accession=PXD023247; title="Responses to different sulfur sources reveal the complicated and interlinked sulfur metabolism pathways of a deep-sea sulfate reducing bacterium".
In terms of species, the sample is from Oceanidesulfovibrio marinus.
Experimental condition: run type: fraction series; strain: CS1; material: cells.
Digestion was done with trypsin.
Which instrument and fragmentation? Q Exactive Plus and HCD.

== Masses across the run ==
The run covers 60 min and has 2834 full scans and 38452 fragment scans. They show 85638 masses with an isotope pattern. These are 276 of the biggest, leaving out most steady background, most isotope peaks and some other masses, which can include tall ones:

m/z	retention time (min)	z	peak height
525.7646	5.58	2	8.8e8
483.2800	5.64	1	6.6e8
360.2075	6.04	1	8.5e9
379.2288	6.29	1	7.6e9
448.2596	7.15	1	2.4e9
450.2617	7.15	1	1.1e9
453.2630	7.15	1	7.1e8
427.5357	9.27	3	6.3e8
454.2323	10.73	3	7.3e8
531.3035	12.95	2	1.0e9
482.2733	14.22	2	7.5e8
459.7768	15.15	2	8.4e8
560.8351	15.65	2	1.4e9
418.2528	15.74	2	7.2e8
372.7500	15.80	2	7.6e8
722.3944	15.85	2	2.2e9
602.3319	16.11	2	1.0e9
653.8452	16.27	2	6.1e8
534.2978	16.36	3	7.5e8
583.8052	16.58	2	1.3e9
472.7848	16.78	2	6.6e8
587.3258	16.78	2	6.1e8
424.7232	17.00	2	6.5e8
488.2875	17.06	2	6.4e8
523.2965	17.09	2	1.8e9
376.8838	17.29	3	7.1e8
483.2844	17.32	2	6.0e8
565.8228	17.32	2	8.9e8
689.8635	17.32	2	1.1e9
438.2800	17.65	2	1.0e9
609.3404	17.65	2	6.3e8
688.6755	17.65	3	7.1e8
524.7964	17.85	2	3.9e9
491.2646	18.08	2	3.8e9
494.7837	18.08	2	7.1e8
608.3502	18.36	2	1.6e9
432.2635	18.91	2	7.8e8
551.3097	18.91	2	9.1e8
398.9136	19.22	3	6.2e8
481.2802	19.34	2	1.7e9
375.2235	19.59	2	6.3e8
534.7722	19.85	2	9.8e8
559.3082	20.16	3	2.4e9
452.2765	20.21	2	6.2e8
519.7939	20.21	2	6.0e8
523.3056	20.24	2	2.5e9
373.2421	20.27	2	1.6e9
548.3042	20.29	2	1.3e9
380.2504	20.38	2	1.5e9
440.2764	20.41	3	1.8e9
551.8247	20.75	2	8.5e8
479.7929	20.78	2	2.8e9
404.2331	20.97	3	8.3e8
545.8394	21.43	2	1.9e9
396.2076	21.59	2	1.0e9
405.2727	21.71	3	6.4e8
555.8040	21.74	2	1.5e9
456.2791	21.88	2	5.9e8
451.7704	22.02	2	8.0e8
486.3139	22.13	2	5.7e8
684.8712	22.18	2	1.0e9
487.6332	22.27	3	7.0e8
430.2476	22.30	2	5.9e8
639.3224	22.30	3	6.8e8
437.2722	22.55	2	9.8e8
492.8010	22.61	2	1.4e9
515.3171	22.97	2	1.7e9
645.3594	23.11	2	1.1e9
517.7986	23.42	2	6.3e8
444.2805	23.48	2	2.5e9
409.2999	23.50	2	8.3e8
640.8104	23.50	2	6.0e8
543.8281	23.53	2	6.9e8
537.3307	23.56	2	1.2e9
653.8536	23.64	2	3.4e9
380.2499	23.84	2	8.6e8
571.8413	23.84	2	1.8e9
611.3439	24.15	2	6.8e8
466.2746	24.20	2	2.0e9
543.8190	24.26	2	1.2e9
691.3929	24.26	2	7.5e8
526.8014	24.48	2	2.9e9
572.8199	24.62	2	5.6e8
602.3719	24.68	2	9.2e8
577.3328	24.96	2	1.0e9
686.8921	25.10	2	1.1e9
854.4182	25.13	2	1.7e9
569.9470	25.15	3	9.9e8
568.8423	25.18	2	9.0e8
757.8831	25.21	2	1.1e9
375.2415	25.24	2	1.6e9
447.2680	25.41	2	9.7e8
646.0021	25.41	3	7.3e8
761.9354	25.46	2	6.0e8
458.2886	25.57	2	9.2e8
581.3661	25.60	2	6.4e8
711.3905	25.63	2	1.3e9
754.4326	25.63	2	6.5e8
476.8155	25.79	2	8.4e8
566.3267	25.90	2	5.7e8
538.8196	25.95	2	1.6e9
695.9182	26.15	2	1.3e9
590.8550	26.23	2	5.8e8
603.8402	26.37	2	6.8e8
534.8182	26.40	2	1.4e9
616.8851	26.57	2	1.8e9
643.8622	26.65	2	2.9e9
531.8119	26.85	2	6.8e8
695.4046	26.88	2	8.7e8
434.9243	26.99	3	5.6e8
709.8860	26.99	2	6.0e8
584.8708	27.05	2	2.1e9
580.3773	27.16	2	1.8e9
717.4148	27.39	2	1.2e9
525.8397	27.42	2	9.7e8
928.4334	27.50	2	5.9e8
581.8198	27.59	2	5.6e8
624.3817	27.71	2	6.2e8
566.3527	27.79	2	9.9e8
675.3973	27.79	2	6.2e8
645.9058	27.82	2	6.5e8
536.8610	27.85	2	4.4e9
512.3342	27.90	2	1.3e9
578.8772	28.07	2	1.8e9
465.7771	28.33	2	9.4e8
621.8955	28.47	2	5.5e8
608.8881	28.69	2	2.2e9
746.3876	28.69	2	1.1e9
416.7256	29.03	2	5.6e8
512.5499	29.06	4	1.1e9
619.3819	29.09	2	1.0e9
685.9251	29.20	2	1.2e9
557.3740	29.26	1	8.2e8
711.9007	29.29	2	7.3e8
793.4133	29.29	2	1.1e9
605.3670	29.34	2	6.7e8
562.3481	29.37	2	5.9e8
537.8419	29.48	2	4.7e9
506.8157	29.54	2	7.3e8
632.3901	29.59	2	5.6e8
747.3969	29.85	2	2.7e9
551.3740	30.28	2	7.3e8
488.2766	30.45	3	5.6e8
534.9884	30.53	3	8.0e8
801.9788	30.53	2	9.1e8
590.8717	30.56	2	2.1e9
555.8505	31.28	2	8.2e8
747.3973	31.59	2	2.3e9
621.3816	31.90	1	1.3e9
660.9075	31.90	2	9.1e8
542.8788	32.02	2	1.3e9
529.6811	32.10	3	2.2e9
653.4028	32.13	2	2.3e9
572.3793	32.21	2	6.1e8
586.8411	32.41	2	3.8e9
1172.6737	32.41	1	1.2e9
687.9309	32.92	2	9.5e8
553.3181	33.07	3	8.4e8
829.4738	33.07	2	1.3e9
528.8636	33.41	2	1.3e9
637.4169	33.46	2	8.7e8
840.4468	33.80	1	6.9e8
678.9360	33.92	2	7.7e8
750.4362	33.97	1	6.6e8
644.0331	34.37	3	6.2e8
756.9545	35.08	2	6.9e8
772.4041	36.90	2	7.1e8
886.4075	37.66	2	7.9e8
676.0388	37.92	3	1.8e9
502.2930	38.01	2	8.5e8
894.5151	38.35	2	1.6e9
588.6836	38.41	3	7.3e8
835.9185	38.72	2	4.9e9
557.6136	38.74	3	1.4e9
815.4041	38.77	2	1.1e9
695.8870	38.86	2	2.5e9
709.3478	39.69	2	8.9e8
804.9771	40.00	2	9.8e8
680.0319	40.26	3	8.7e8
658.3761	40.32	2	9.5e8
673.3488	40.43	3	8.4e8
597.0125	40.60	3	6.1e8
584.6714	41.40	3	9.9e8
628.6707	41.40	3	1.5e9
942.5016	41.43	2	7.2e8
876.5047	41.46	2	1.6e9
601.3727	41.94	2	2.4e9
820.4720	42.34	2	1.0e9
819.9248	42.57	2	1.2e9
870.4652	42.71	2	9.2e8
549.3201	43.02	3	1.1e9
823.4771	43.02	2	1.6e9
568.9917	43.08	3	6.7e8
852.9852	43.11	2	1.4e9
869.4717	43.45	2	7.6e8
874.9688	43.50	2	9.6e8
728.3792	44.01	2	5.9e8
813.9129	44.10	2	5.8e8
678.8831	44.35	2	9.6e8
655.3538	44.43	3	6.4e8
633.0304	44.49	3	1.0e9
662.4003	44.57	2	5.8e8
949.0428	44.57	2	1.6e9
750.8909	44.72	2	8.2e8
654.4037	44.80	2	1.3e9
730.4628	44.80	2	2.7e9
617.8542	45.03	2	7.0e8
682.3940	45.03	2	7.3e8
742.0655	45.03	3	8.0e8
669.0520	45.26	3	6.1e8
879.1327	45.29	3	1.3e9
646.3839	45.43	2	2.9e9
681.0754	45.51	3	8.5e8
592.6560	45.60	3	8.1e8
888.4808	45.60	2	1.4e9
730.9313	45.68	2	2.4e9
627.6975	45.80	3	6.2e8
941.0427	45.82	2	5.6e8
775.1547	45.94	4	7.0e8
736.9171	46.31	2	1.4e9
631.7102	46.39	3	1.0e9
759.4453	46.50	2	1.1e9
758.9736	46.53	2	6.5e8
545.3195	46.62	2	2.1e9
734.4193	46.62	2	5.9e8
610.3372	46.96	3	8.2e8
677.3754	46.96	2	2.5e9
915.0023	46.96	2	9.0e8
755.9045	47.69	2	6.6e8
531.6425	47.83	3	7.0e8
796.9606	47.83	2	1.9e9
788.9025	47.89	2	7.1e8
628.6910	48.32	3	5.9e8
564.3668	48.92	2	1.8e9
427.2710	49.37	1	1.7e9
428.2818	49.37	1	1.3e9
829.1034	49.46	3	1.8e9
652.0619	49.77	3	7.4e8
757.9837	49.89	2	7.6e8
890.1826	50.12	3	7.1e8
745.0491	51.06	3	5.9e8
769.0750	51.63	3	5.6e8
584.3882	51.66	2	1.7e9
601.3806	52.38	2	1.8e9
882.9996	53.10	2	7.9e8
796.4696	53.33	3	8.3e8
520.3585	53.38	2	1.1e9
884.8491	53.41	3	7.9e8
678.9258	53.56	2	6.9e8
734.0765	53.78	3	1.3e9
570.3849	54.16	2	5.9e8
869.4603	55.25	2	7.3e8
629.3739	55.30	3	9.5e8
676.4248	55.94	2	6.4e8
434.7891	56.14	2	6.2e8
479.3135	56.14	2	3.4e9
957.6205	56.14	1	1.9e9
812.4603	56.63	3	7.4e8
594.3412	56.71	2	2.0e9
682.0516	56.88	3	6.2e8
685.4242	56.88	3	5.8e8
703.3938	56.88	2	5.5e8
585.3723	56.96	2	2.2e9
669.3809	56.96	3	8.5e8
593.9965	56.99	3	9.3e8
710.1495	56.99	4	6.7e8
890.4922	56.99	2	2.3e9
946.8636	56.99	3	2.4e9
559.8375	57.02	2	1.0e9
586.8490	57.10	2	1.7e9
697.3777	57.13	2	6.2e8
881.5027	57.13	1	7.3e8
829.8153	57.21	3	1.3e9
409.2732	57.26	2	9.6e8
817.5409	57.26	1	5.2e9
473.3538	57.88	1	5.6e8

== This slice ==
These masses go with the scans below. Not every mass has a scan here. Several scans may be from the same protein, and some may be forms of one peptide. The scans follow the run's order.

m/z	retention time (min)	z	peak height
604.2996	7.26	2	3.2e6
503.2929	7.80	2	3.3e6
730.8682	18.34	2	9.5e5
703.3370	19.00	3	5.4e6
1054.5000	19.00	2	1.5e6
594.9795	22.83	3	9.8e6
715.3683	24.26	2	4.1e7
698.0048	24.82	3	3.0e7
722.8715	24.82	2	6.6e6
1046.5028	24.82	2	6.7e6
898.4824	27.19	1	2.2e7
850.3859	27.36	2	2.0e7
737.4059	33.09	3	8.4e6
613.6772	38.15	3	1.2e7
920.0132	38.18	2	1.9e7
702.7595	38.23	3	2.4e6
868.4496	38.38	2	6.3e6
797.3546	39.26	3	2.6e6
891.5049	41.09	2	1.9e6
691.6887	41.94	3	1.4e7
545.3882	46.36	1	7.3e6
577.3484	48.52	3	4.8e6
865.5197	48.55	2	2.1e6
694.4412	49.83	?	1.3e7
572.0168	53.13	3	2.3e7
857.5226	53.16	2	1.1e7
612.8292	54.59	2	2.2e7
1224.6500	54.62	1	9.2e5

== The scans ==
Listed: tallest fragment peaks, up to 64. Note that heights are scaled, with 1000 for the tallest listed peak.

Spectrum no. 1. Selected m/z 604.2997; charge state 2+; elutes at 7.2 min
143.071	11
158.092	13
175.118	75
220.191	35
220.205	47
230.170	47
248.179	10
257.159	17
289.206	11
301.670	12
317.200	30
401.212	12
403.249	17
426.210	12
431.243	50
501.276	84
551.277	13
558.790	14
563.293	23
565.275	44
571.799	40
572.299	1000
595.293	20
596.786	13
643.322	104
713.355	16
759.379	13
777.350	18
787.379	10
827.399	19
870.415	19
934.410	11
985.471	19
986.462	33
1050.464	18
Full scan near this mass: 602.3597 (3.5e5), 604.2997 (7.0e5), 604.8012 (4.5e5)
Explained peaks: 175.118 (y1 +R), 565.275 (y5), 777.350 (y7 +PD), 317.200 (b1 +(+229.16)-S), 431.243 (b2 +N), 643.322 (b4 +PD), 787.379 (b6 +GS), 934.410 (b7 +M(+15.99)), 158.092 (y1-NH3), 257.159 (y2-NH3), 501.276 (y5-CH4SO), 713.355 (y7-CH4SO), 827.399 (y8-CH4SO), 870.415 (b7-CH4SO), 289.206 (a1), 403.249 (a2), 759.379 (a6), 572.299 (precursor-CH4SO++), 595.293 (precursor-H2O++), 230.170 (tag ion)
Sequences that fit:
1. (+229.16)-SNPDGSM(+15.99)VR	99%
From: Multidrug efflux RND transporter permease subunit (E8L03_16125, A0ABX6NIG8)

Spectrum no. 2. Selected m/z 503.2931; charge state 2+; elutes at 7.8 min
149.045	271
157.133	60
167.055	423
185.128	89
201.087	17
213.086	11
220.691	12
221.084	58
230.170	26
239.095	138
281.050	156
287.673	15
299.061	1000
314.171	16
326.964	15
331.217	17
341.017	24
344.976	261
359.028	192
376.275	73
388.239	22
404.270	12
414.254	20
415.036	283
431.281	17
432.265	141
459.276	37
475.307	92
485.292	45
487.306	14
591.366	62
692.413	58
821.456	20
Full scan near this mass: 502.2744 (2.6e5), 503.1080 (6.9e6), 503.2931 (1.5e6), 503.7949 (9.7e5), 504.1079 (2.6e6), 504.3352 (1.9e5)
Explained peaks: 376.275 (y1 +K(+229.16)), 591.366 (y3 +SQ), 692.413 (y4 +T), 821.456 (y5 +E), 185.128 (b2 +LA), 314.171 (b3 +E), 487.306 (y2-NH3), 157.133 (a2), 230.170 (tag ion)
Sequences that fit:
1. LAETSQK(+229.16)	60%
From: Multidrug efflux RND transporter permease subunit (E8L03_16125, A0ABX6NIG8), if the peptide is right

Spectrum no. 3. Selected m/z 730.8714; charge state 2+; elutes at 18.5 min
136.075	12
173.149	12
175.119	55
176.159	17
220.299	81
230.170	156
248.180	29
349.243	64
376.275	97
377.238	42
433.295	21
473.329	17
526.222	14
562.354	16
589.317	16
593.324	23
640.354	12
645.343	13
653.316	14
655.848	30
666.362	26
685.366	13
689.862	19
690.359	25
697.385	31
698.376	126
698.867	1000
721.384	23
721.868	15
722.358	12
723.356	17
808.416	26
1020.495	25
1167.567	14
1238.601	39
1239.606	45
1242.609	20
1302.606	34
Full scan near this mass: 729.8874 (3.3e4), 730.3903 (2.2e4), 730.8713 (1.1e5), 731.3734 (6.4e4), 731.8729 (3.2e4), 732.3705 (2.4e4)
Explained peaks: 376.275 (y1 +K(+229.16)), 593.324 (y3 +GC(+57.02)), 721.384 (y4 +Q), 808.416 (y5 +S), 377.238 (b1 +(+229.16)-F), 653.316 (b3 +M(+15.99)E), 1020.495 (y7-CH4SO), 589.317 (b3-CH4SO), 349.243 (a1), 698.867 (precursor-CH4SO++), 722.358 (precursor-NH3++), 230.170 (tag ion)
Sequences that fit:
1. (+229.16)-FM(+15.99)ESQGC(+57.02)K(+229.16)	90%
From: Ogr/Delta-like zinc finger (DQK91_04710, A0A6P1ZNK1)

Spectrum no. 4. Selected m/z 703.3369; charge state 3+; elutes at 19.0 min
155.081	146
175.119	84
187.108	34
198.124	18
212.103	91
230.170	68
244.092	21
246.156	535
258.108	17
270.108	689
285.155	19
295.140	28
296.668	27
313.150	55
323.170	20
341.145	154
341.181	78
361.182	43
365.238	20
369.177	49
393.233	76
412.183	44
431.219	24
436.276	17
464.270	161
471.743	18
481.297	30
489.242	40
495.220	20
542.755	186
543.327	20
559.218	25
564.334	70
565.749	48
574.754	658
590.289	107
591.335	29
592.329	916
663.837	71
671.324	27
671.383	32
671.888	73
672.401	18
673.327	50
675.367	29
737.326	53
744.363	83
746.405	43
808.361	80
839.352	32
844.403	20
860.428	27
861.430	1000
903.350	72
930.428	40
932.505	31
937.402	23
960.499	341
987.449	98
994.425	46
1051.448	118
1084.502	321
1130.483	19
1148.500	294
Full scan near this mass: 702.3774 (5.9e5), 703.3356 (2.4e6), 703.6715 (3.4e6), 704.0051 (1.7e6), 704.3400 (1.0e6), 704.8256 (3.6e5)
Explained peaks: 175.119 (y1 +R), 246.156 (y2 +A), 361.182 (y3 +D), 489.242 (y4 +Q), 590.289 (y5 +T), 737.326 (y6 +M(+15.99)), 808.361 (y7 +A), 937.402 (y8 +E), 994.425 (y9 +G), 1051.448 (y10 +G), 1148.500 (y11 +P), 574.754 (y11++), 393.233 (b1 +(+229.16)-Y), 464.270 (b2 +A), 592.329 (b3 +Q), 746.405 (b5 +PG), 861.430 (b6 +D), 960.499 (b7 +V), 673.327 (y6-CH4SO), 744.363 (y7-CH4SO), 930.428 (y9-CH4SO), 987.449 (y10-CH4SO), 1084.502 (y11-CH4SO), 1130.483 (y11-H2O), 542.755 (y11-CH4SO++), 565.749 (y11-H2O++), 844.403 (b6-NH3), 365.238 (a1), 436.276 (a2), 564.334 (a3), 932.505 (a7), 155.081 (internal PG), 212.103 (internal PGG), 244.092 (internal QD), 258.108 (internal GEA), 270.108 (internal PGD), 341.145 (internal PGGE), 369.177 (internal PGDV), 412.183 (internal PGGEA), 559.218 (internal PGGEAM(+15.99)), 230.170 (tag ion)
Sequences that fit:
1. (+229.16)-YAQPGDVPGGEAM(+15.99)TQDAR	99%
From: dITP/XTP pyrophosphatase (DQK91_03315, A0A6P1ZMX4)

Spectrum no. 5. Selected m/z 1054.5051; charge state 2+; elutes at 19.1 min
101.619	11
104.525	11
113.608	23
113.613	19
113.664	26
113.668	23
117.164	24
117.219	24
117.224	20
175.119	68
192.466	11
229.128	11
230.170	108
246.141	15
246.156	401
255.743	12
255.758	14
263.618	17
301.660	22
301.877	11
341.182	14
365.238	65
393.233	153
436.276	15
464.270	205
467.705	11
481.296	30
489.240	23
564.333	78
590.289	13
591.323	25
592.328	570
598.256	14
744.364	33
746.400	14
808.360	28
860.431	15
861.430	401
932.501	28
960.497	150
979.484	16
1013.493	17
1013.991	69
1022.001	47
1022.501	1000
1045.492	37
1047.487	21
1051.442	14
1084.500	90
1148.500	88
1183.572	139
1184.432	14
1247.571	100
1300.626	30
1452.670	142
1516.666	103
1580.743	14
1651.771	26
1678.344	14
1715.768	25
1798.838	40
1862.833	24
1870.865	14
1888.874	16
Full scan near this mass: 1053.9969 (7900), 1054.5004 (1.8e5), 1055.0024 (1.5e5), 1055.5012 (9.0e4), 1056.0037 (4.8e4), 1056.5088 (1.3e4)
Same neutral mass as scan 4, at another charge and at about the same time. The peaks in common include that scan's b7, y1, y2, y4, y5, y7, y10 and y11.
Explained peaks: 175.119 (y1 +R), 246.156 (y2 +A), 489.240 (y4 +QD), 590.289 (y5 +T), 808.360 (y7 +AM(+15.99)), 1051.442 (y10 +GGE), 1148.500 (y11 +P), 1247.571 (y12 +V), 1516.666 (y15 +PGD), 1715.768 (y17 +AQ), 393.233 (b1 +(+229.16)-Y), 464.270 (b2 +A), 592.328 (b3 +Q), 746.400 (b5 +PG), 861.430 (b6 +D), 960.497 (b7 +V), 1300.626 (b11), 1862.833 (b16), 229.128 (y2-NH3), 744.364 (y7-CH4SO), 1084.500 (y11-CH4SO), 1183.572 (y12-CH4SO), 1452.670 (y15-CH4SO), 1651.771 (y17-CH4SO), 1798.838 (b16-CH4SO), 365.238 (a1), 436.276 (a2), 564.333 (a3), 932.501 (a7), 1022.501 (precursor-CH4SO++), 1045.492 (precursor-H2O++), 230.170 (tag ion)
Sequences that fit:
1. (+229.16)-YAQPGDVPGGEAM(+15.99)TQDAR	99%
From: dITP/XTP pyrophosphatase (DQK91_03315, A0A6P1ZMX4)

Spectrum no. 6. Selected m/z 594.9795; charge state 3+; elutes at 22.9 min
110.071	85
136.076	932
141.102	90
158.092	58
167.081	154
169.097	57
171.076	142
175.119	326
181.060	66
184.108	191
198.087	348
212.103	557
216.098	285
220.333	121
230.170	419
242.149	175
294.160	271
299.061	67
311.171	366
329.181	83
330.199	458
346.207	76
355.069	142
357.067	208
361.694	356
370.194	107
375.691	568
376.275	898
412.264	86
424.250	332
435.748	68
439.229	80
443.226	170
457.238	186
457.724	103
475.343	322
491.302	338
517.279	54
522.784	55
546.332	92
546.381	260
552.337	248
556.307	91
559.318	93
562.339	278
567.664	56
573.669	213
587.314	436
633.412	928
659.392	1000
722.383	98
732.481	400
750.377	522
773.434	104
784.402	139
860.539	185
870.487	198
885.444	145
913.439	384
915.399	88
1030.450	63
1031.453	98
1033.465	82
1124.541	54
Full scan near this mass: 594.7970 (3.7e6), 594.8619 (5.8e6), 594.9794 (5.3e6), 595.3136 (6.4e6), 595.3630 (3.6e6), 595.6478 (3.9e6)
Explained peaks: 376.275 (y1 +K(+229.16)), 491.302 (y2 +D), 562.339 (y3 +A), 659.392 (y4 +P), 330.199 (y4++), 773.434 (y5 +N), 870.487 (y6 +P), 435.748 (y6++), 517.279 (y7++ +Y), 424.250 (b2 +(+229.16)-GH), 587.314 (b3 +Y), 294.160 (b3++), 750.377 (b4 +Y), 375.691 (b4++), 913.439 (b5 +Y), 1124.541 (b7 +PN), 559.318 (a3), 722.383 (a4), 885.444 (a5), 141.102 (internal PA-CO), 169.097 (internal PA), 184.108 (internal PN-CO), 212.103 (internal PN), 110.071 (imm H), 136.076 (imm Y), 230.170 (tag ion)
Sequences that fit:
1. (+229.16)-GHYYYPNPADK(+229.16)	99%
From: Uncharacterized protein (E8L03_15010, A0ABX6NKK2)

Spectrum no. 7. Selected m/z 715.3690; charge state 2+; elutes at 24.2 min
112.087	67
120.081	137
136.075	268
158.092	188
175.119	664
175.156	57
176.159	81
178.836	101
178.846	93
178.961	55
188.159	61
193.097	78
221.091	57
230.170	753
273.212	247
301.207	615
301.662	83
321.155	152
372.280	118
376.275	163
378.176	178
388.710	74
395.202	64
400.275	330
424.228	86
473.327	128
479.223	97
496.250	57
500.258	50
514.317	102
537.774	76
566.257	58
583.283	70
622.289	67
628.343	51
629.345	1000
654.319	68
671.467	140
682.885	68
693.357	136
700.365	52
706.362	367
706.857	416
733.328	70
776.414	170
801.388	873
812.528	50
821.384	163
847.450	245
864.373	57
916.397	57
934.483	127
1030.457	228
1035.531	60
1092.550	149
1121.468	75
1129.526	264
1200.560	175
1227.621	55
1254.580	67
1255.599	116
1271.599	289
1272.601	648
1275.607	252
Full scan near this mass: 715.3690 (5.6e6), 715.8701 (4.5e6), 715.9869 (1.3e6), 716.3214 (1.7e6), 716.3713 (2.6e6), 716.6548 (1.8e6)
Explained peaks: 175.119 (y1 +R), 395.202 (y3 +GY), 496.250 (y4 +T), 583.283 (y5 +S), 654.319 (y6 +A), 801.388 (y7 +F), 1030.457 (y9 +ND), 1129.526 (y10 +V), 301.207 (b1 +(+229.16)-A), 400.275 (b2 +V), 514.317 (b3 +N), 629.345 (b4 +D), 776.414 (b5 +F), 847.450 (b6 +A), 934.483 (b7 +S), 1035.531 (b8 +T), 1092.550 (b9 +G), 158.092 (y1-NH3), 321.155 (y2-NH3), 378.176 (y3-NH3), 479.223 (y4-NH3), 566.257 (y5-NH3), 273.212 (a1), 372.280 (a2), 706.362 (precursor-H2O++), 706.857 (precursor-NH3++), 193.097 (internal GY-CO), 221.091 (internal GY), 112.087 (imm R-NH3), 120.081 (imm F), 136.075 (imm Y), 230.170 (tag ion)
Sequences that fit:
1. (+229.16)-AVNDFASTGYR	99%
From: Plasma-membrane proton-efflux P-type ATPase (E8L03_08600, A0ABX6NEG7)

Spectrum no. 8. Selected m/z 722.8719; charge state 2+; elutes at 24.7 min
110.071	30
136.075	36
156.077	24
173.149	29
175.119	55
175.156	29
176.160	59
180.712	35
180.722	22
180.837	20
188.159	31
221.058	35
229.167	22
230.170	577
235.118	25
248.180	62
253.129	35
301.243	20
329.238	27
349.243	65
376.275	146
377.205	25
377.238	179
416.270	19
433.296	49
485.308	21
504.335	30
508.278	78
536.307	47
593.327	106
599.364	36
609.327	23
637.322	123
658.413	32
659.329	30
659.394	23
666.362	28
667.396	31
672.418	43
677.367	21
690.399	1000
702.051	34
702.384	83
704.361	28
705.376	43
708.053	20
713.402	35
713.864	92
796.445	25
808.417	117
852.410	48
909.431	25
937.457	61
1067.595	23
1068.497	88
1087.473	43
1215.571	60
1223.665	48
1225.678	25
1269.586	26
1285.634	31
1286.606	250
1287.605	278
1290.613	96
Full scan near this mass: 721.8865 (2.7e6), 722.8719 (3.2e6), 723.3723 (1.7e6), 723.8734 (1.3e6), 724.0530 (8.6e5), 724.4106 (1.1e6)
Against scan 3, this peptide measures about 16.00 Da lighter. Shared peaks include that scan's b1, y1, y3 and y5. Moved by the same mass: that scan's b3 to 637.322.
Explained peaks: 376.275 (y1 +K(+229.16)), 536.307 (y2 +C(+57.02)), 593.327 (y3 +G), 808.417 (y5 +SQ), 937.457 (y6 +E), 1068.497 (y7 +M), 377.238 (b1 +(+229.16)-F), 508.278 (b2 +M), 637.322 (b3 +E), 852.410 (b5 +SQ), 909.431 (b6 +G), 704.361 (y4-NH3), 349.243 (a1), 609.327 (a3), 713.864 (precursor-H2O++), 230.170 (tag ion)
Sequences that fit:
1. (+229.16)-FMESQGC(+57.02)K(+229.16)	99%
From: Ogr/Delta-like zinc finger (DQK91_04710, A0A6P1ZNK1)

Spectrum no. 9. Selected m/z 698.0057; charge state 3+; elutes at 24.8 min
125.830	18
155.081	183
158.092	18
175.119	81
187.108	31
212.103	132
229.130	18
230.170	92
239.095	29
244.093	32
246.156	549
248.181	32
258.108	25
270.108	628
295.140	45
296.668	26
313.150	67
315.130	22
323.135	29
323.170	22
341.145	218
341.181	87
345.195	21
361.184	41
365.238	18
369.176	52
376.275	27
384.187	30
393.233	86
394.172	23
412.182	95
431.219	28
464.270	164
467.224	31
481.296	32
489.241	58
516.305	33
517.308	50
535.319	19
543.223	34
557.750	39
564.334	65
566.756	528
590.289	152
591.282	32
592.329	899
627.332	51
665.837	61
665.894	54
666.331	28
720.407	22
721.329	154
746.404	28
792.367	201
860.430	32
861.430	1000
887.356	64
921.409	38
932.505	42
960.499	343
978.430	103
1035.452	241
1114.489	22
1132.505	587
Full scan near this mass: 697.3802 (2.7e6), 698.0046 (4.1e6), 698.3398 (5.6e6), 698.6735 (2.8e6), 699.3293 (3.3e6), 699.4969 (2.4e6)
Against scan 4, the neutral mass is about 15.99 Da lighter. Recurring here: scan 4's b5, b6, b7, y1, y2, y3, y4 and y5. Moved by the same mass: that scan's y6 to 721.329, y7 to 792.367, y8 to 921.409, y9 to 978.430, y10 to 1035.452.
Explained peaks: 175.119 (y1 +R), 246.156 (y2 +A), 361.184 (y3 +D), 489.241 (y4 +Q), 590.289 (y5 +T), 721.329 (y6 +M), 792.367 (y7 +A), 921.409 (y8 +E), 978.430 (y9 +G), 1035.452 (y10 +G), 1132.505 (y11 +P), 566.756 (y11++), 393.233 (b1 +(+229.16)-Y), 464.270 (b2 +A), 592.329 (b3 +Q), 746.404 (b5 +PG), 861.430 (b6 +D), 960.499 (b7 +V), 158.092 (y1-NH3), 229.130 (y2-NH3), 1114.489 (y11-H2O), 557.750 (y11-H2O++), 365.238 (a1), 564.334 (a3), 932.505 (a7), 155.081 (internal PG), 212.103 (internal PGG), 244.093 (internal QD), 258.108 (internal GEA), 270.108 (internal PGD), 315.130 (internal QDA), 341.145 (internal PGGE), 369.176 (internal PGDV), 412.182 (internal PGGEA), 543.223 (internal PGGEAM), 230.170 (tag ion)
Sequences that fit:
1. (+229.16)-YAQPGDVPGGEAMTQDAR	99%
From: dITP/XTP pyrophosphatase (DQK91_03315, A0A6P1ZMX4)

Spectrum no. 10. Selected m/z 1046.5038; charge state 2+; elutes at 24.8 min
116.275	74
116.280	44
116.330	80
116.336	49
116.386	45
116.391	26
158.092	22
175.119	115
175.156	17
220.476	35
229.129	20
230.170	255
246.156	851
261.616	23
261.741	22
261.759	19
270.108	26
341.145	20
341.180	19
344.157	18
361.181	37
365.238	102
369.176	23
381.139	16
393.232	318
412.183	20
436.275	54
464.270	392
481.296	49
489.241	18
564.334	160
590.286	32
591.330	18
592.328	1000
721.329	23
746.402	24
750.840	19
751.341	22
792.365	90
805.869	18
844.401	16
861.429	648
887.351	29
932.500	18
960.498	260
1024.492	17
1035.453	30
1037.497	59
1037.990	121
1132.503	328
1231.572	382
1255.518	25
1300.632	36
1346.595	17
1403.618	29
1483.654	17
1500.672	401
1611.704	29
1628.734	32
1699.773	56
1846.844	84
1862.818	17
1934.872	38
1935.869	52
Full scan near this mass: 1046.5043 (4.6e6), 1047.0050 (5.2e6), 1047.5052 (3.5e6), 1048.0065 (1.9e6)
Same neutral mass as scan 9, in a different charge state and at about the same time. Recurring here: scan 9's y2, y3, y4, y5, y6, y7, y10 and y11.
Explained peaks: 175.119 (y1 +R), 246.156 (y2 +A), 361.181 (y3 +D), 489.241 (y4 +Q), 590.286 (y5 +T), 721.329 (y6 +M), 792.365 (y7 +A), 1035.453 (y10 +GGE), 1132.503 (y11 +P), 1231.572 (y12 +V), 1346.595 (y13 +D), 1403.618 (y14 +G), 1500.672 (y15 +P), 750.840 (y15++), 1628.734 (y16 +Q), 1699.773 (y17 +A), 393.232 (b1 +(+229.16)-Y), 464.270 (b2 +A), 592.328 (b3 +Q), 746.402 (b5 +PG), 861.429 (b6 +D), 960.498 (b7 +V), 1300.632 (b11), 1846.844 (b16), 158.092 (y1-NH3), 229.129 (y2-NH3), 344.157 (y3-NH3), 1483.654 (y15-NH3), 1611.704 (y16-NH3), 805.869 (y16-H2O++), 844.401 (b6-NH3), 365.238 (a1), 436.275 (a2), 564.334 (a3), 932.500 (a7), 1037.497 (precursor-H2O++), 1037.990 (precursor-NH3++), 270.108 (internal PGD), 341.145 (internal PGGE), 369.176 (internal PGDV), 412.183 (internal PGGEA), 230.170 (tag ion), 751.341 (y15++ 13C)
Sequences that fit:
1. (+229.16)-YAQPGDVPGGEAMTQDAR	99%
From: dITP/XTP pyrophosphatase (DQK91_03315, A0A6P1ZMX4)

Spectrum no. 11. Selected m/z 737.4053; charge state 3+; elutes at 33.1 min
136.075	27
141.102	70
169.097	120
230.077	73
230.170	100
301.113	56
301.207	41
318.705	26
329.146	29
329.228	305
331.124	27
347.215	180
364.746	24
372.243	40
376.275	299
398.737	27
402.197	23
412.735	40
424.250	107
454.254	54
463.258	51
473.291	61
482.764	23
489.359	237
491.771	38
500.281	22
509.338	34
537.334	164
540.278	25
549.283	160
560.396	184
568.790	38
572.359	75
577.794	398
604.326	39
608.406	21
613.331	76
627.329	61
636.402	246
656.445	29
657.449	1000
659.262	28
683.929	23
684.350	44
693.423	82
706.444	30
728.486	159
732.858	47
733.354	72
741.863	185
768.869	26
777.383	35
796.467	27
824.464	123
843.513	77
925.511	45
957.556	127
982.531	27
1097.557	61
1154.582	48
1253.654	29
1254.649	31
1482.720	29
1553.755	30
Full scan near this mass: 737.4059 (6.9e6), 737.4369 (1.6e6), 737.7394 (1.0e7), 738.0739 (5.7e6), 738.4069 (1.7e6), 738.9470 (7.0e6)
Explained peaks: 376.275 (y1 +K(+229.16)), 489.359 (y2 +L), 560.396 (y3 +A), 657.449 (y4 +P), 329.228 (y4++), 728.486 (y5 +A), 364.746 (y5++), 843.513 (y6 +D), 957.556 (y7 +N), 424.250 (b2 +(+229.16)-GH), 537.334 (b3 +L), 636.402 (b4 +V), 318.705 (b4++), 693.423 (b5 +G), 347.215 (b5++), 824.464 (b6 +M), 412.735 (b6++), 925.511 (b7 +T), 463.258 (b7++), 982.531 (b8 +G), 491.771 (b8++), 1097.557 (b9 +D), 549.283 (b9++), 1154.582 (b10 +G), 577.794 (b10++), 1253.654 (b11 +V), 627.329 (b11++), 684.350 (b12++ +N), 1482.720 (b13 +D), 741.863 (b13++), 1553.755 (b14 +A), 777.383 (b14++), 454.254 (b7-H2O++), 482.764 (b8-H2O++), 540.278 (b9-H2O++), 568.790 (b10-H2O++), 732.858 (b13-H2O++), 733.354 (b13-NH3++), 768.869 (b14-NH3++), 509.338 (a3), 608.406 (a4), 796.467 (a6), 141.102 (internal AP-CO), 169.097 (internal AP), 230.077 (internal ND), 301.113 (internal NDA), 329.146 (internal VND), 331.124 (internal TGDG), 230.170 (tag ion), 1254.649 (b11 13C)
Sequences that fit:
1. (+229.16)-GHLVGMTGDGVNDAPALK(+229.16)	99%
From: Plasma-membrane proton-efflux P-type ATPase (E8L03_08600, A0ABX6NEG7)

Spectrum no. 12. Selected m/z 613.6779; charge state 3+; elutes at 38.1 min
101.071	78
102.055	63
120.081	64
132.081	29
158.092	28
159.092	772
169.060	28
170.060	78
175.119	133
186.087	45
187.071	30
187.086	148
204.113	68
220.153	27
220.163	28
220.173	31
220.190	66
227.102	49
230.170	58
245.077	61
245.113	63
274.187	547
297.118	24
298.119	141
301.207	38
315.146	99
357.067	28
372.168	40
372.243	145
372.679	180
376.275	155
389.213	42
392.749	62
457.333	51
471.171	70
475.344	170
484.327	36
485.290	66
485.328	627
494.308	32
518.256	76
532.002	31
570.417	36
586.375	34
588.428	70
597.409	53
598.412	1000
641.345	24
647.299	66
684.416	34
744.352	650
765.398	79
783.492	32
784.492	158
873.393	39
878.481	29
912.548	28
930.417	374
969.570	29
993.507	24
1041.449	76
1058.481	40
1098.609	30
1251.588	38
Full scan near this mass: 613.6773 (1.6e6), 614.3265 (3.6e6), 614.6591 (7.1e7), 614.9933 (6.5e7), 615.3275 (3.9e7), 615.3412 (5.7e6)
Explained peaks: 376.275 (y1 +K(+229.16)), 475.344 (y2 +V), 588.428 (y3 +I), 765.398 (b5), 878.481 (b6 +I), 993.507 (b7 +D), 1251.588 (b9 +EE), 457.333 (y2-H2O), 570.417 (y3-H2O), 102.055 (imm E), 230.170 (tag ion)
Sequences that fit:
1. (+229.16)-YVSEGIDEEIVK(+229.16)	90%
From: Uncharacterized protein (E8L03_14920, A0ABX6NHS5)
Likely also present: (+229.16)-AAIIWQGEPEEDVR, charge 3, m/z 614.66; its peaks: 175.119 (y1), 274.187 (y2), 372.243 (b2), 389.213 (y3), 485.328 (b3), 518.256 (y4), 598.412 (b4), 647.299 (y5), 744.352 (y6), 784.492 (b5), 873.393 (y7), 912.548 (b6), 930.417 (y8), 969.570 (b7), 1098.609 (b8)

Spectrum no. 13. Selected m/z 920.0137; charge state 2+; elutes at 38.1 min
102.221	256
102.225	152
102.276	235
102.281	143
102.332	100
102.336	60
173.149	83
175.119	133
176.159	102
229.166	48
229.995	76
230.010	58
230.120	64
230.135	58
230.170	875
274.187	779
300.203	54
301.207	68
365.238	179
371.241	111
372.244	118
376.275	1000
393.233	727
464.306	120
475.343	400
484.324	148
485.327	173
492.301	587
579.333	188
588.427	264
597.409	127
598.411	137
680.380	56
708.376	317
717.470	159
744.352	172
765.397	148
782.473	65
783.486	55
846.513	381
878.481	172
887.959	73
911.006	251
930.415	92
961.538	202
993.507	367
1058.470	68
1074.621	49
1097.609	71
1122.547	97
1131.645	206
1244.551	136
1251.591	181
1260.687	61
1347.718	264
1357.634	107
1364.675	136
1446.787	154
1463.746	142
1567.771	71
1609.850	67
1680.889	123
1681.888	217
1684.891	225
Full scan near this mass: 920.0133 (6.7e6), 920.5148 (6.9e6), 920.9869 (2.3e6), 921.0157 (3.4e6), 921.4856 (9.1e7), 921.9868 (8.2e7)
The same neutral mass as scan 12, at another charge and at about the same time. The peaks in common include scan 12's b5, b6, b7, b9, y1, y2 and y3.
Explained peaks: 376.275 (y1 +K(+229.16)), 475.343 (y2 +V), 588.427 (y3 +I), 717.470 (y4 +E), 846.513 (y5 +E), 961.538 (y6 +D), 1074.621 (y7 +I), 1131.645 (y8 +G), 1260.687 (y9 +E), 1347.718 (y10 +S), 1446.787 (y11 +V), 393.233 (b1 +(+229.16)-Y), 492.301 (b2 +V), 579.333 (b3 +S), 708.376 (b4 +E), 765.397 (b5 +G), 878.481 (b6 +I), 993.507 (b7 +D), 1122.547 (b8 +E), 1251.591 (b9 +E), 1364.675 (b10 +I), 1463.746 (b11 +V), 365.238 (a1), 464.306 (a2), 680.380 (a4), 911.006 (precursor-H2O++), 230.170 (tag ion)
Sequences that fit:
1. (+229.16)-YVSEGIDEEIVK(+229.16)	99%
From: Uncharacterized protein (E8L03_14920, A0ABX6NHS5)

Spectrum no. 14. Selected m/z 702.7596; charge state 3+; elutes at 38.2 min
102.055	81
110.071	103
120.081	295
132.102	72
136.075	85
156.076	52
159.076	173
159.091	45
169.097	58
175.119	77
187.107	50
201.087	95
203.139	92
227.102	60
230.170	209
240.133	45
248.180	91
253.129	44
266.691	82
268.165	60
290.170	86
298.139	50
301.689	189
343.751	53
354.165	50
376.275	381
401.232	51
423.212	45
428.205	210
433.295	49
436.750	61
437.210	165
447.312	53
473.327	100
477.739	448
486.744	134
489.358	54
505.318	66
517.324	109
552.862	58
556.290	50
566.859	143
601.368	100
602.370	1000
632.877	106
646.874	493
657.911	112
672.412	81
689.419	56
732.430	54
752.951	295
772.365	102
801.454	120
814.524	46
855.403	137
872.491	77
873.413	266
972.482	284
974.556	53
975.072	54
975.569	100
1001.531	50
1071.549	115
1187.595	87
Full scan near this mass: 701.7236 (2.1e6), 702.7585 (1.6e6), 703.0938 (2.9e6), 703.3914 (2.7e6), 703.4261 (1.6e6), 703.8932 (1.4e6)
Explained peaks: 376.275 (y1 +K(+229.16)), 505.318 (y2 +E), 602.370 (y3 +P), 301.689 (y3++), 814.524 (y5 +LV), 974.556 (y6 +C(+57.02)), 343.751 (b2++ +(+229.16)-VK(+229.16)), 517.324 (b5++ +PYS), 566.859 (b6++ +V), 646.874 (b7++ +C(+57.02)), 752.951 (b9++ +LV), 102.055 (imm E), 136.075 (imm Y), 230.170 (tag ion)
Sequences that fit:
1. (+229.16)-VK(+229.16)PYSVC(+57.02)LVPEK(+229.16)	99%
From: Pyridoxine 5'-phosphate synthase (pdxJ, A0A6P1ZJU8)

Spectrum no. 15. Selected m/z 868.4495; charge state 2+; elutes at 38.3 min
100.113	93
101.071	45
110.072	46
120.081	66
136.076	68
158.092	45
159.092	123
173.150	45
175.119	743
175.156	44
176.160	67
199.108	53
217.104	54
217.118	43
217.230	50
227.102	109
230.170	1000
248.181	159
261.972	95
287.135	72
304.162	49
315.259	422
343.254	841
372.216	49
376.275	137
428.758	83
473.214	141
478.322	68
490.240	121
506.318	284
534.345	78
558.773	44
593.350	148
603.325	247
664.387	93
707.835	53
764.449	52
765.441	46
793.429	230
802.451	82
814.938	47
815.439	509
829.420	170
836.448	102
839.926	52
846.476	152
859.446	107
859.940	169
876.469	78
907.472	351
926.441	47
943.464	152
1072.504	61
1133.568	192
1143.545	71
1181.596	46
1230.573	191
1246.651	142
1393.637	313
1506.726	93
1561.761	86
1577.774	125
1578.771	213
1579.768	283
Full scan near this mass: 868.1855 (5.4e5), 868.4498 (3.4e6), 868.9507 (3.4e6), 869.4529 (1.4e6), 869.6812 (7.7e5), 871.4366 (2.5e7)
Explained peaks: 175.119 (y1 +R), 304.162 (y2 +E), 490.240 (y3 +W), 603.325 (y4 +I), 829.420 (y6 +PE), 943.464 (y7 +N), 1072.504 (y8 +E), 1143.545 (y9 +A), 1230.573 (y10 +S), 1393.637 (y11 +Y), 343.254 (b1 +(+229.16)-L), 506.318 (b2 +Y), 593.350 (b3 +S), 664.387 (b4 +A), 793.429 (b5 +E), 907.472 (b6 +N), 1133.568 (b8 +PE), 1246.651 (b9 +I), 1561.761 (b11 +WE), 158.092 (y1-NH3), 287.135 (y2-NH3), 473.214 (y3-NH3), 926.441 (y7-NH3), 315.259 (a1), 478.322 (a2), 859.446 (precursor-H2O++), 859.940 (precursor-NH3++), 199.108 (internal PE-CO), 227.102 (internal PE), 136.076 (imm Y), 159.092 (imm W), 230.170 (tag ion)
Sequences that fit:
1. (+229.16)-LYSAENPEIWER	99%
From: Uncharacterized protein (E8L03_15010, A0ABX6NKK2)

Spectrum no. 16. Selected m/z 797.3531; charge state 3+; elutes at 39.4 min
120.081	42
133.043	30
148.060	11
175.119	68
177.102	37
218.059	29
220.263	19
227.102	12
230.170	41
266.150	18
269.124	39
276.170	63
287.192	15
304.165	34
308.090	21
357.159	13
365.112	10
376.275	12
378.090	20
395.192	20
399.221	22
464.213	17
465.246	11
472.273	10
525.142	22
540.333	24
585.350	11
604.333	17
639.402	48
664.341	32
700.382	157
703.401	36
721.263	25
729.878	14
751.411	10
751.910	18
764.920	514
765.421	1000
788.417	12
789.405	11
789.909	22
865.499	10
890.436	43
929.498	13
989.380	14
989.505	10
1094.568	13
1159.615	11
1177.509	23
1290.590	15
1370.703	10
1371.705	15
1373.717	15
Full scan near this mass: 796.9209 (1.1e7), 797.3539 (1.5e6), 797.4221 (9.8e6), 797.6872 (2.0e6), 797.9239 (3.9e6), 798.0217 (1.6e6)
Explained peaks: 148.060 (y1 +E), 308.090 (y2 +C(+57.02)), 365.112 (y3 +G), 525.142 (y4 +C(+57.02)), 721.263 (y6 +PV), 989.380 (y9 +PGN), 472.273 (b2 +(+229.16)-NQ), 585.350 (b3 +L), 700.382 (b4 +D), 1094.568 (b8), 120.081 (imm F), 133.043 (imm C(cam)), 230.170 (tag ion)
Sequences that fit:
1. (+229.16)-NQLDPPAEC(+57.02)FPGNPVC(+57.02)GC(+57.02)E	90%
From: Class I SAM-dependent methyltransferase (E8L03_01975, A0ABX6NB04)

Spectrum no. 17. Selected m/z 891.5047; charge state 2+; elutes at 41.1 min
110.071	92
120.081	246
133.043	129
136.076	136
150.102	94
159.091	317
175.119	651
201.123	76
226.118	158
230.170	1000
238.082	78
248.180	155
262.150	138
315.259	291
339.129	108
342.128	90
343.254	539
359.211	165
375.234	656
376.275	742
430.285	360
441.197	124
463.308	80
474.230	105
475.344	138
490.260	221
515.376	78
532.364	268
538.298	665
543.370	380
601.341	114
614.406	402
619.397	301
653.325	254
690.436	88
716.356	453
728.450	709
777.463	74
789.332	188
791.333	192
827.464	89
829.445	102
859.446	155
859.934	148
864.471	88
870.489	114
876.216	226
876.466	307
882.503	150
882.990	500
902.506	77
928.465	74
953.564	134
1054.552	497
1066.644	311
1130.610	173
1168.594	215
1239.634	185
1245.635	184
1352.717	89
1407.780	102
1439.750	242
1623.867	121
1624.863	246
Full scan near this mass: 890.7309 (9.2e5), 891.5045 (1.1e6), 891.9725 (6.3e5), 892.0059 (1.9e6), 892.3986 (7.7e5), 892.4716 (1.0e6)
Explained peaks: 175.119 (y1 +R), 375.234 (y3 +VT), 490.260 (y4 +D), 716.356 (y6 +PE), 829.445 (y7 +L), 1054.552 (y9 +PQ), 1168.594 (y10 +N), 1239.634 (y11 +A), 1352.717 (y12 +L), 1439.750 (y13 +S), 343.254 (b1 +(+229.16)-L), 430.285 (b2 +S), 543.370 (b3 +L), 614.406 (b4 +A), 728.450 (b5 +N), 953.564 (b7 +PQ), 1066.644 (b8 +L), 315.259 (a1), 515.376 (a3), 882.503 (precursor-H2O++), 882.990 (precursor-NH3++), 201.123 (internal SL), 226.118 (internal PQ), 342.128 (internal PED), 441.197 (internal PEDV), 230.170 (tag ion)
Sequences that fit:
1. (+229.16)-LSLANPQLPEDVTR	99%
From: Multidrug efflux RND transporter permease subunit (E8L03_16125, A0ABX6NIG8)

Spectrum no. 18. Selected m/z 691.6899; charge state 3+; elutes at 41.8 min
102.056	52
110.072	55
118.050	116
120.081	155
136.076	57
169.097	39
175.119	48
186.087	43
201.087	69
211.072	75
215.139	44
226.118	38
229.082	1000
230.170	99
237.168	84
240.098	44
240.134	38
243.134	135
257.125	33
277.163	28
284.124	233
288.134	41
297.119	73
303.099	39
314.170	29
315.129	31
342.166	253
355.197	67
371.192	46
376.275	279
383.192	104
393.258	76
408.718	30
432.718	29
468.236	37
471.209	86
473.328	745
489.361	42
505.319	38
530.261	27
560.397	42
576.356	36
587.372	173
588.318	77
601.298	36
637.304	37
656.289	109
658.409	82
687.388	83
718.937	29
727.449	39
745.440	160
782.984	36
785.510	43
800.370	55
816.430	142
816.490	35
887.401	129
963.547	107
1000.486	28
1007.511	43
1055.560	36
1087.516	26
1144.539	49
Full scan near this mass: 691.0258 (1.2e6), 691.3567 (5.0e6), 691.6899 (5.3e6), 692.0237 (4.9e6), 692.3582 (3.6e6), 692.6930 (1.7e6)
Explained peaks: 175.119 (y1 +R), 637.304 (y5), 800.370 (y6 +Y), 887.401 (y7 +S), 1000.486 (y8 +L), 1087.516 (y9 +S), 1144.539 (y10 +G), 588.318 (b4), 687.388 (b5 +V), 816.430 (b6 +E), 1055.560 (b9-H2O), 102.056 (imm E), 120.081 (imm F), 136.076 (imm Y), 230.170 (tag ion)
Sequences that fit:
1. (+229.16)-DVGSVELGSLSYNNFSR	90%
From: Multidrug efflux RND transporter permease subunit (E8L03_16125, A0ABX6NIG8)

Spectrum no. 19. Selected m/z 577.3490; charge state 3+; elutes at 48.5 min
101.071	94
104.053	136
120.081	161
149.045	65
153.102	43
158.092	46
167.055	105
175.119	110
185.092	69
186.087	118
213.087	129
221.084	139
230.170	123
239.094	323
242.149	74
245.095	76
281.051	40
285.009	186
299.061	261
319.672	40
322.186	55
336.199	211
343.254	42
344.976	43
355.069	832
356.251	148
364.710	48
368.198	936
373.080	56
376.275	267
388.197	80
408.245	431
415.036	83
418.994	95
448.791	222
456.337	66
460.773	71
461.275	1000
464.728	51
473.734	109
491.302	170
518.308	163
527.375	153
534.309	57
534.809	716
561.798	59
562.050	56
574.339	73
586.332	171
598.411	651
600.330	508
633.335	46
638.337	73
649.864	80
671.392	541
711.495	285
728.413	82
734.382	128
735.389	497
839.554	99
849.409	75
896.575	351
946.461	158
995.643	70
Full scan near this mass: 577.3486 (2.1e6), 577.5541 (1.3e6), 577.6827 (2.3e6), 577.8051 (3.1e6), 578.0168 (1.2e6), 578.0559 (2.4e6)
Explained peaks: 376.275 (y1 +K(+229.16)), 491.302 (y2 +D), 638.337 (y3 +M(+15.99)), 319.672 (y3++), 735.389 (y4 +P), 368.198 (y4++), 343.254 (b1 +(+229.16)-L), 456.337 (b2 +L), 527.375 (b3 +A), 598.411 (b4 +A), 711.495 (b5 +L), 839.554 (b6 +Q), 896.575 (b7 +G), 995.643 (b8 +V), 574.339 (y3-CH4SO), 671.392 (y4-CH4SO), 336.199 (y4-CH4SO++), 101.071 (imm Q), 104.053 (imm M), 230.170 (tag ion)
Sequences that fit:
1. (+229.16)-LLAALQGVPM(+15.99)DK(+229.16)	99%
From: dITP/XTP pyrophosphatase (DQK91_03315, A0A6P1ZMX4)

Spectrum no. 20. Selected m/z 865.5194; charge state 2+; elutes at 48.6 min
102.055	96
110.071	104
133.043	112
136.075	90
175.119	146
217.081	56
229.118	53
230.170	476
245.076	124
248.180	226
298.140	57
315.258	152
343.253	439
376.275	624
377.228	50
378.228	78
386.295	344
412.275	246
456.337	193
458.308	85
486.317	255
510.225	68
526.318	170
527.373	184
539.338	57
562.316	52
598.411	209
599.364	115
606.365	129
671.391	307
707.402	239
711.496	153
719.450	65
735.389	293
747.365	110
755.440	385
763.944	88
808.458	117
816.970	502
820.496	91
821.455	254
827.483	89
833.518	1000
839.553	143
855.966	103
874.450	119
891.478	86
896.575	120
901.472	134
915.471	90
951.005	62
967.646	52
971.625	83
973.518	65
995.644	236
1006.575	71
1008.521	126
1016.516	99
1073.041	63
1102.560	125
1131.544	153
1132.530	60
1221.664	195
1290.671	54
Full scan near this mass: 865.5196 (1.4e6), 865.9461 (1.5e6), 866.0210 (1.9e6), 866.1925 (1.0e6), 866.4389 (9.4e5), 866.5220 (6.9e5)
Same neutral mass as scan 19, in a different charge state and at about the same time. The peaks in common include scan 19's b3, b4, b5, b6, b7, b8, y1 and y4.
Explained peaks: 376.275 (y1 +K(+229.16)), 735.389 (y4 +PM(+15.99)D), 891.478 (y6 +GV), 343.253 (b1 +(+229.16)-L), 456.337 (b2 +L), 527.373 (b3 +A), 598.411 (b4 +A), 711.496 (b5 +L), 839.553 (b6 +Q), 896.575 (b7 +G), 995.644 (b8 +V), 671.391 (y4-CH4SO), 827.483 (y6-CH4SO), 874.450 (y6-NH3), 315.258 (a1), 967.646 (a8), 833.518 (precursor-CH4SO++), 230.170 (tag ion)
Sequences that fit:
1. (+229.16)-LLAALQGVPM(+15.99)DK(+229.16)	99%
From: dITP/XTP pyrophosphatase (DQK91_03315, A0A6P1ZMX4)
Likely also present: (+229.16)-AVVK(+229.16)DPESELDC(+57.02)VDEAIDTC(+57.02)PAEAIVR, charge 4, m/z 865.69; its peaks: 175.119 (y1), 458.308 (y4), 755.440 (y7), 915.471 (y8), 971.625 (b5), 1016.516 (y9), 1131.544 (y10)

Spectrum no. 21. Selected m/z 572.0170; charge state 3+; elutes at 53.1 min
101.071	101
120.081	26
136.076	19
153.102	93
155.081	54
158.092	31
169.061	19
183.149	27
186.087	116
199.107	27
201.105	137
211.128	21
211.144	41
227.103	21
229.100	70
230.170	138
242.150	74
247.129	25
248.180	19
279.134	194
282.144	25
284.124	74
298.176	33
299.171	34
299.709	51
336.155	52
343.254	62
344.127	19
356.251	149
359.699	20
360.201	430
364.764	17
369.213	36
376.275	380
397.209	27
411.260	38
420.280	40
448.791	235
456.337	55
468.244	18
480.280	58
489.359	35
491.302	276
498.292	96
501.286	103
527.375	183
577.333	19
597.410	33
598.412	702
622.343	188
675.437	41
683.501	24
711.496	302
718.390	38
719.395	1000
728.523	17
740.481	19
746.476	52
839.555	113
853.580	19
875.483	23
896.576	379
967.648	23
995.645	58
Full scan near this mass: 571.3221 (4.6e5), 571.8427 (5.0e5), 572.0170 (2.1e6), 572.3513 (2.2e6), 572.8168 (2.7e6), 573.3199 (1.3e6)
Relative to scan 20, this peptide measures about 16.00 Da lighter. Recurring here: that scan's b2, b3, b4, b5, b6, b7, b8 and y1. Moved by the same mass: that scan's y4 to 719.395, y6 to 875.483.
Explained peaks: 376.275 (y1 +K(+229.16)), 491.302 (y2 +D), 622.343 (y3 +M), 719.395 (y4 +P), 360.201 (y4++), 875.483 (y6 +GV), 343.254 (b1 +(+229.16)-L), 456.337 (b2 +L), 527.375 (b3 +A), 598.412 (b4 +A), 711.496 (b5 +L), 839.555 (b6 +Q), 896.576 (b7 +G), 995.645 (b8 +V), 683.501 (a5), 967.648 (a8), 158.092 (internal QG-CO), 186.087 (internal QG), 201.105 (internal PM-CO), 229.100 (internal PM), 242.150 (internal LQ), 299.171 (internal LQG), 344.127 (internal PMD), 101.071 (imm Q), 230.170 (tag ion)
Sequences that fit:
1. (+229.16)-LLAALQGVPMDK(+229.16)	99%
From: dITP/XTP pyrophosphatase (DQK91_03315, A0A6P1ZMX4)

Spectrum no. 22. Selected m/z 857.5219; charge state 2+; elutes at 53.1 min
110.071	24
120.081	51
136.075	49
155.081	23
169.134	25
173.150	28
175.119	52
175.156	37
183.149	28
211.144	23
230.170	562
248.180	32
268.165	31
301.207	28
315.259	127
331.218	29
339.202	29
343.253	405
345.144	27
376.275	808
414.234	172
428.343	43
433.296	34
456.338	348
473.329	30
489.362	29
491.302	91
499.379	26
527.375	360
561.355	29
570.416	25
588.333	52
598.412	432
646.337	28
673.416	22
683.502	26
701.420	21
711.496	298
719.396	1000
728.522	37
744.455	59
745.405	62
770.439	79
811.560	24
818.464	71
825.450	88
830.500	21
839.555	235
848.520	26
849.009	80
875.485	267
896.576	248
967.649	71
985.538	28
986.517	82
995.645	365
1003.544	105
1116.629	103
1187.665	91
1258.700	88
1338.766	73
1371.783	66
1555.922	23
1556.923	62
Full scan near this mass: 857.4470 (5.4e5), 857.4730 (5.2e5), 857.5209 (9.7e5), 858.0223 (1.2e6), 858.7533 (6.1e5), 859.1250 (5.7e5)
The same neutral mass as scan 21, at another charge and at about the same time. Recurring here: that scan's b5, b6, b7, b8, y1, y2, y4 and y6.
Explained peaks: 376.275 (y1 +K(+229.16)), 491.302 (y2 +D), 719.396 (y4 +PM), 818.464 (y5 +V), 875.485 (y6 +G), 1003.544 (y7 +Q), 1116.629 (y8 +L), 1187.665 (y9 +A), 1258.700 (y10 +A), 1371.783 (y11 +L), 343.253 (b1 +(+229.16)-L), 456.338 (b2 +L), 527.375 (b3 +A), 598.412 (b4 +A), 711.496 (b5 +L), 839.555 (b6 +Q), 896.576 (b7 +G), 995.645 (b8 +V), 1338.766 (b11 +PMD), 985.538 (y7-H2O), 986.517 (y7-NH3), 315.259 (a1), 428.343 (a2), 499.379 (a3), 570.416 (a4), 683.502 (a5), 811.560 (a6), 967.649 (a8), 848.520 (precursor-H2O++), 849.009 (precursor-NH3++), 230.170 (tag ion)
Sequences that fit:
1. (+229.16)-LLAALQGVPMDK(+229.16)	99%
From: dITP/XTP pyrophosphatase (DQK91_03315, A0A6P1ZMX4)

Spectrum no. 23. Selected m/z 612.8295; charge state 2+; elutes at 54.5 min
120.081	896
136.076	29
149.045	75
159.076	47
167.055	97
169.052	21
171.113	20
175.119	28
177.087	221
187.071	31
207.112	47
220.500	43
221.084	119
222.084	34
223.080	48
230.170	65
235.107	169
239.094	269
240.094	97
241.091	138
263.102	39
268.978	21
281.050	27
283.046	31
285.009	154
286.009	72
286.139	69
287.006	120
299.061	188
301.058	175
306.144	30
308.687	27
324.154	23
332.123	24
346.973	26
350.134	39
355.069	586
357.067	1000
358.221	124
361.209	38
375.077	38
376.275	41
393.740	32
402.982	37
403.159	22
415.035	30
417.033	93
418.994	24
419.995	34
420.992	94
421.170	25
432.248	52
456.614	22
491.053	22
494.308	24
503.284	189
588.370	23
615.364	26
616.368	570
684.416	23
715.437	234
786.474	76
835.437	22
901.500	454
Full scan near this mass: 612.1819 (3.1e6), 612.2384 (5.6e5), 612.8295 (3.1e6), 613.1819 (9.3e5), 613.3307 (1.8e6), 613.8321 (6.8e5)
Explained peaks: 177.087 (y2 +SA), 324.154 (y3 +F), 361.209 (b1 +(+229.16)-M), 432.248 (b2 +A), 503.284 (b3 +A), 616.368 (b4 +L), 715.437 (b5 +V), 786.474 (b6 +A), 901.500 (b7 +D), 159.076 (y2-H2O), 306.144 (y3-H2O), 421.170 (y4-H2O), 588.370 (a4), 286.139 (internal VAD), 332.123 (internal DFS-H2O), 350.134 (internal DFS), 120.081 (imm F), 230.170 (tag ion)
Sequences that fit:
1. (+229.16)-MAALVADFSA	99%
From: Pyridoxine 5'-phosphate synthase (pdxJ, A0A6P1ZJU8)

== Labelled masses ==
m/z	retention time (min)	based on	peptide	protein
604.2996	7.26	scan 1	(+229.16)-SNPDGSM(+15.99)VR	Multidrug efflux RND transporter permease subunit (A0ABX6NIG8)
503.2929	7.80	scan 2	LAETSQK(+229.16) (uncertain)	Multidrug efflux RND transporter permease subunit (A0ABX6NIG8), if the peptide is right
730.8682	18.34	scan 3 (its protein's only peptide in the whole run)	(+229.16)-FM(+15.99)ESQGC(+57.02)K(+229.16)	Ogr/Delta-like zinc finger (A0A6P1ZNK1) (rests on one peptide)
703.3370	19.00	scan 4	(+229.16)-YAQPGDVPGGEAM(+15.99)TQDAR	dITP/XTP pyrophosphatase (A0A6P1ZMX4)
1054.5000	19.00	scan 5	(+229.16)-YAQPGDVPGGEAM(+15.99)TQDAR	dITP/XTP pyrophosphatase (A0A6P1ZMX4)
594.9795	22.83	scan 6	(+229.16)-GHYYYPNPADK(+229.16)	Uncharacterized protein (A0ABX6NKK2)
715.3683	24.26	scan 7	(+229.16)-AVNDFASTGYR	Plasma-membrane proton-efflux P-type ATPase (A0ABX6NEG7)
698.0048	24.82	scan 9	(+229.16)-YAQPGDVPGGEAMTQDAR	dITP/XTP pyrophosphatase (A0A6P1ZMX4)
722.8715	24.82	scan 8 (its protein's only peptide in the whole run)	(+229.16)-FMESQGC(+57.02)K(+229.16)	Ogr/Delta-like zinc finger (A0A6P1ZNK1) (rests on one peptide)
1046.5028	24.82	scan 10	(+229.16)-YAQPGDVPGGEAMTQDAR	dITP/XTP pyrophosphatase (A0A6P1ZMX4)
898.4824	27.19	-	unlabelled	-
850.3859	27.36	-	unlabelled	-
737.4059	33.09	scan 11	(+229.16)-GHLVGMTGDGVNDAPALK(+229.16)	Plasma-membrane proton-efflux P-type ATPase (A0ABX6NEG7)
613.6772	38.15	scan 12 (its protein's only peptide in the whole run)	(+229.16)-YVSEGIDEEIVK(+229.16)	Uncharacterized protein (A0ABX6NHS5) (rests on one peptide)
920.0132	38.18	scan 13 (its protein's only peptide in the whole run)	(+229.16)-YVSEGIDEEIVK(+229.16)	Uncharacterized protein (A0ABX6NHS5) (rests on one peptide)
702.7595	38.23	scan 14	(+229.16)-VK(+229.16)PYSVC(+57.02)LVPEK(+229.16)	pdxJ
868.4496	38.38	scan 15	(+229.16)-LYSAENPEIWER	Uncharacterized protein (A0ABX6NKK2)
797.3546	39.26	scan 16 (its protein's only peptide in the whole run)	(+229.16)-NQLDPPAEC(+57.02)FPGNPVC(+57.02)GC(+57.02)E	Class I SAM-dependent methyltransferase (A0ABX6NB04) (rests on one peptide)
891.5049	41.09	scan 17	(+229.16)-LSLANPQLPEDVTR	Multidrug efflux RND transporter permease subunit (A0ABX6NIG8)
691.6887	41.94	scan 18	(+229.16)-DVGSVELGSLSYNNFSR	Multidrug efflux RND transporter permease subunit (A0ABX6NIG8)
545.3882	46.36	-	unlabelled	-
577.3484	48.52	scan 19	(+229.16)-LLAALQGVPM(+15.99)DK(+229.16)	dITP/XTP pyrophosphatase (A0A6P1ZMX4)
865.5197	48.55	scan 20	(+229.16)-LLAALQGVPM(+15.99)DK(+229.16)	dITP/XTP pyrophosphatase (A0A6P1ZMX4)
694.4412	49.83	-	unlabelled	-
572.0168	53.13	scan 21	(+229.16)-LLAALQGVPMDK(+229.16)	dITP/XTP pyrophosphatase (A0A6P1ZMX4)
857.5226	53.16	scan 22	(+229.16)-LLAALQGVPMDK(+229.16)	dITP/XTP pyrophosphatase (A0A6P1ZMX4)
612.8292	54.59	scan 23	(+229.16)-MAALVADFSA	pdxJ
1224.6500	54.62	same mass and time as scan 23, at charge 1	(+229.16)-MAALVADFSA	pdxJ

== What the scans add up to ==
- Scans 1, 17 and 18: 3 peptides of Multidrug efflux RND transporter permease subunit (E8L03_16125, A0ABX6NIG8). These scans cover residues 111-124, 254-262 and 265-281 of its 1078 residues. Scan 2 may belong here too.
- Scans 4, 5, 9, 10, 19, 20, 21 and 22: 2 peptides of dITP/XTP pyrophosphatase (DQK91_03315, A0A6P1ZMX4). These scans cover residues 89-106 and 111-122 of its 212 residues.
- Scans 6 and 15: 2 peptides of Uncharacterized protein (E8L03_15010, A0ABX6NKK2). These scans cover residues 6-16 and 36-47 of its 86 residues.
- Scans 7 and 11: 2 peptides of Plasma-membrane proton-efflux P-type ATPase (E8L03_08600, A0ABX6NEG7). These scans cover residues 428-438 and 554-571 of its 830 residues.
- Scans 14 and 23: 2 peptides of Pyridoxine 5'-phosphate synthase (pdxJ, A0A6P1ZJU8). These scans cover residues 84-95 and 232-241 of its 241 residues.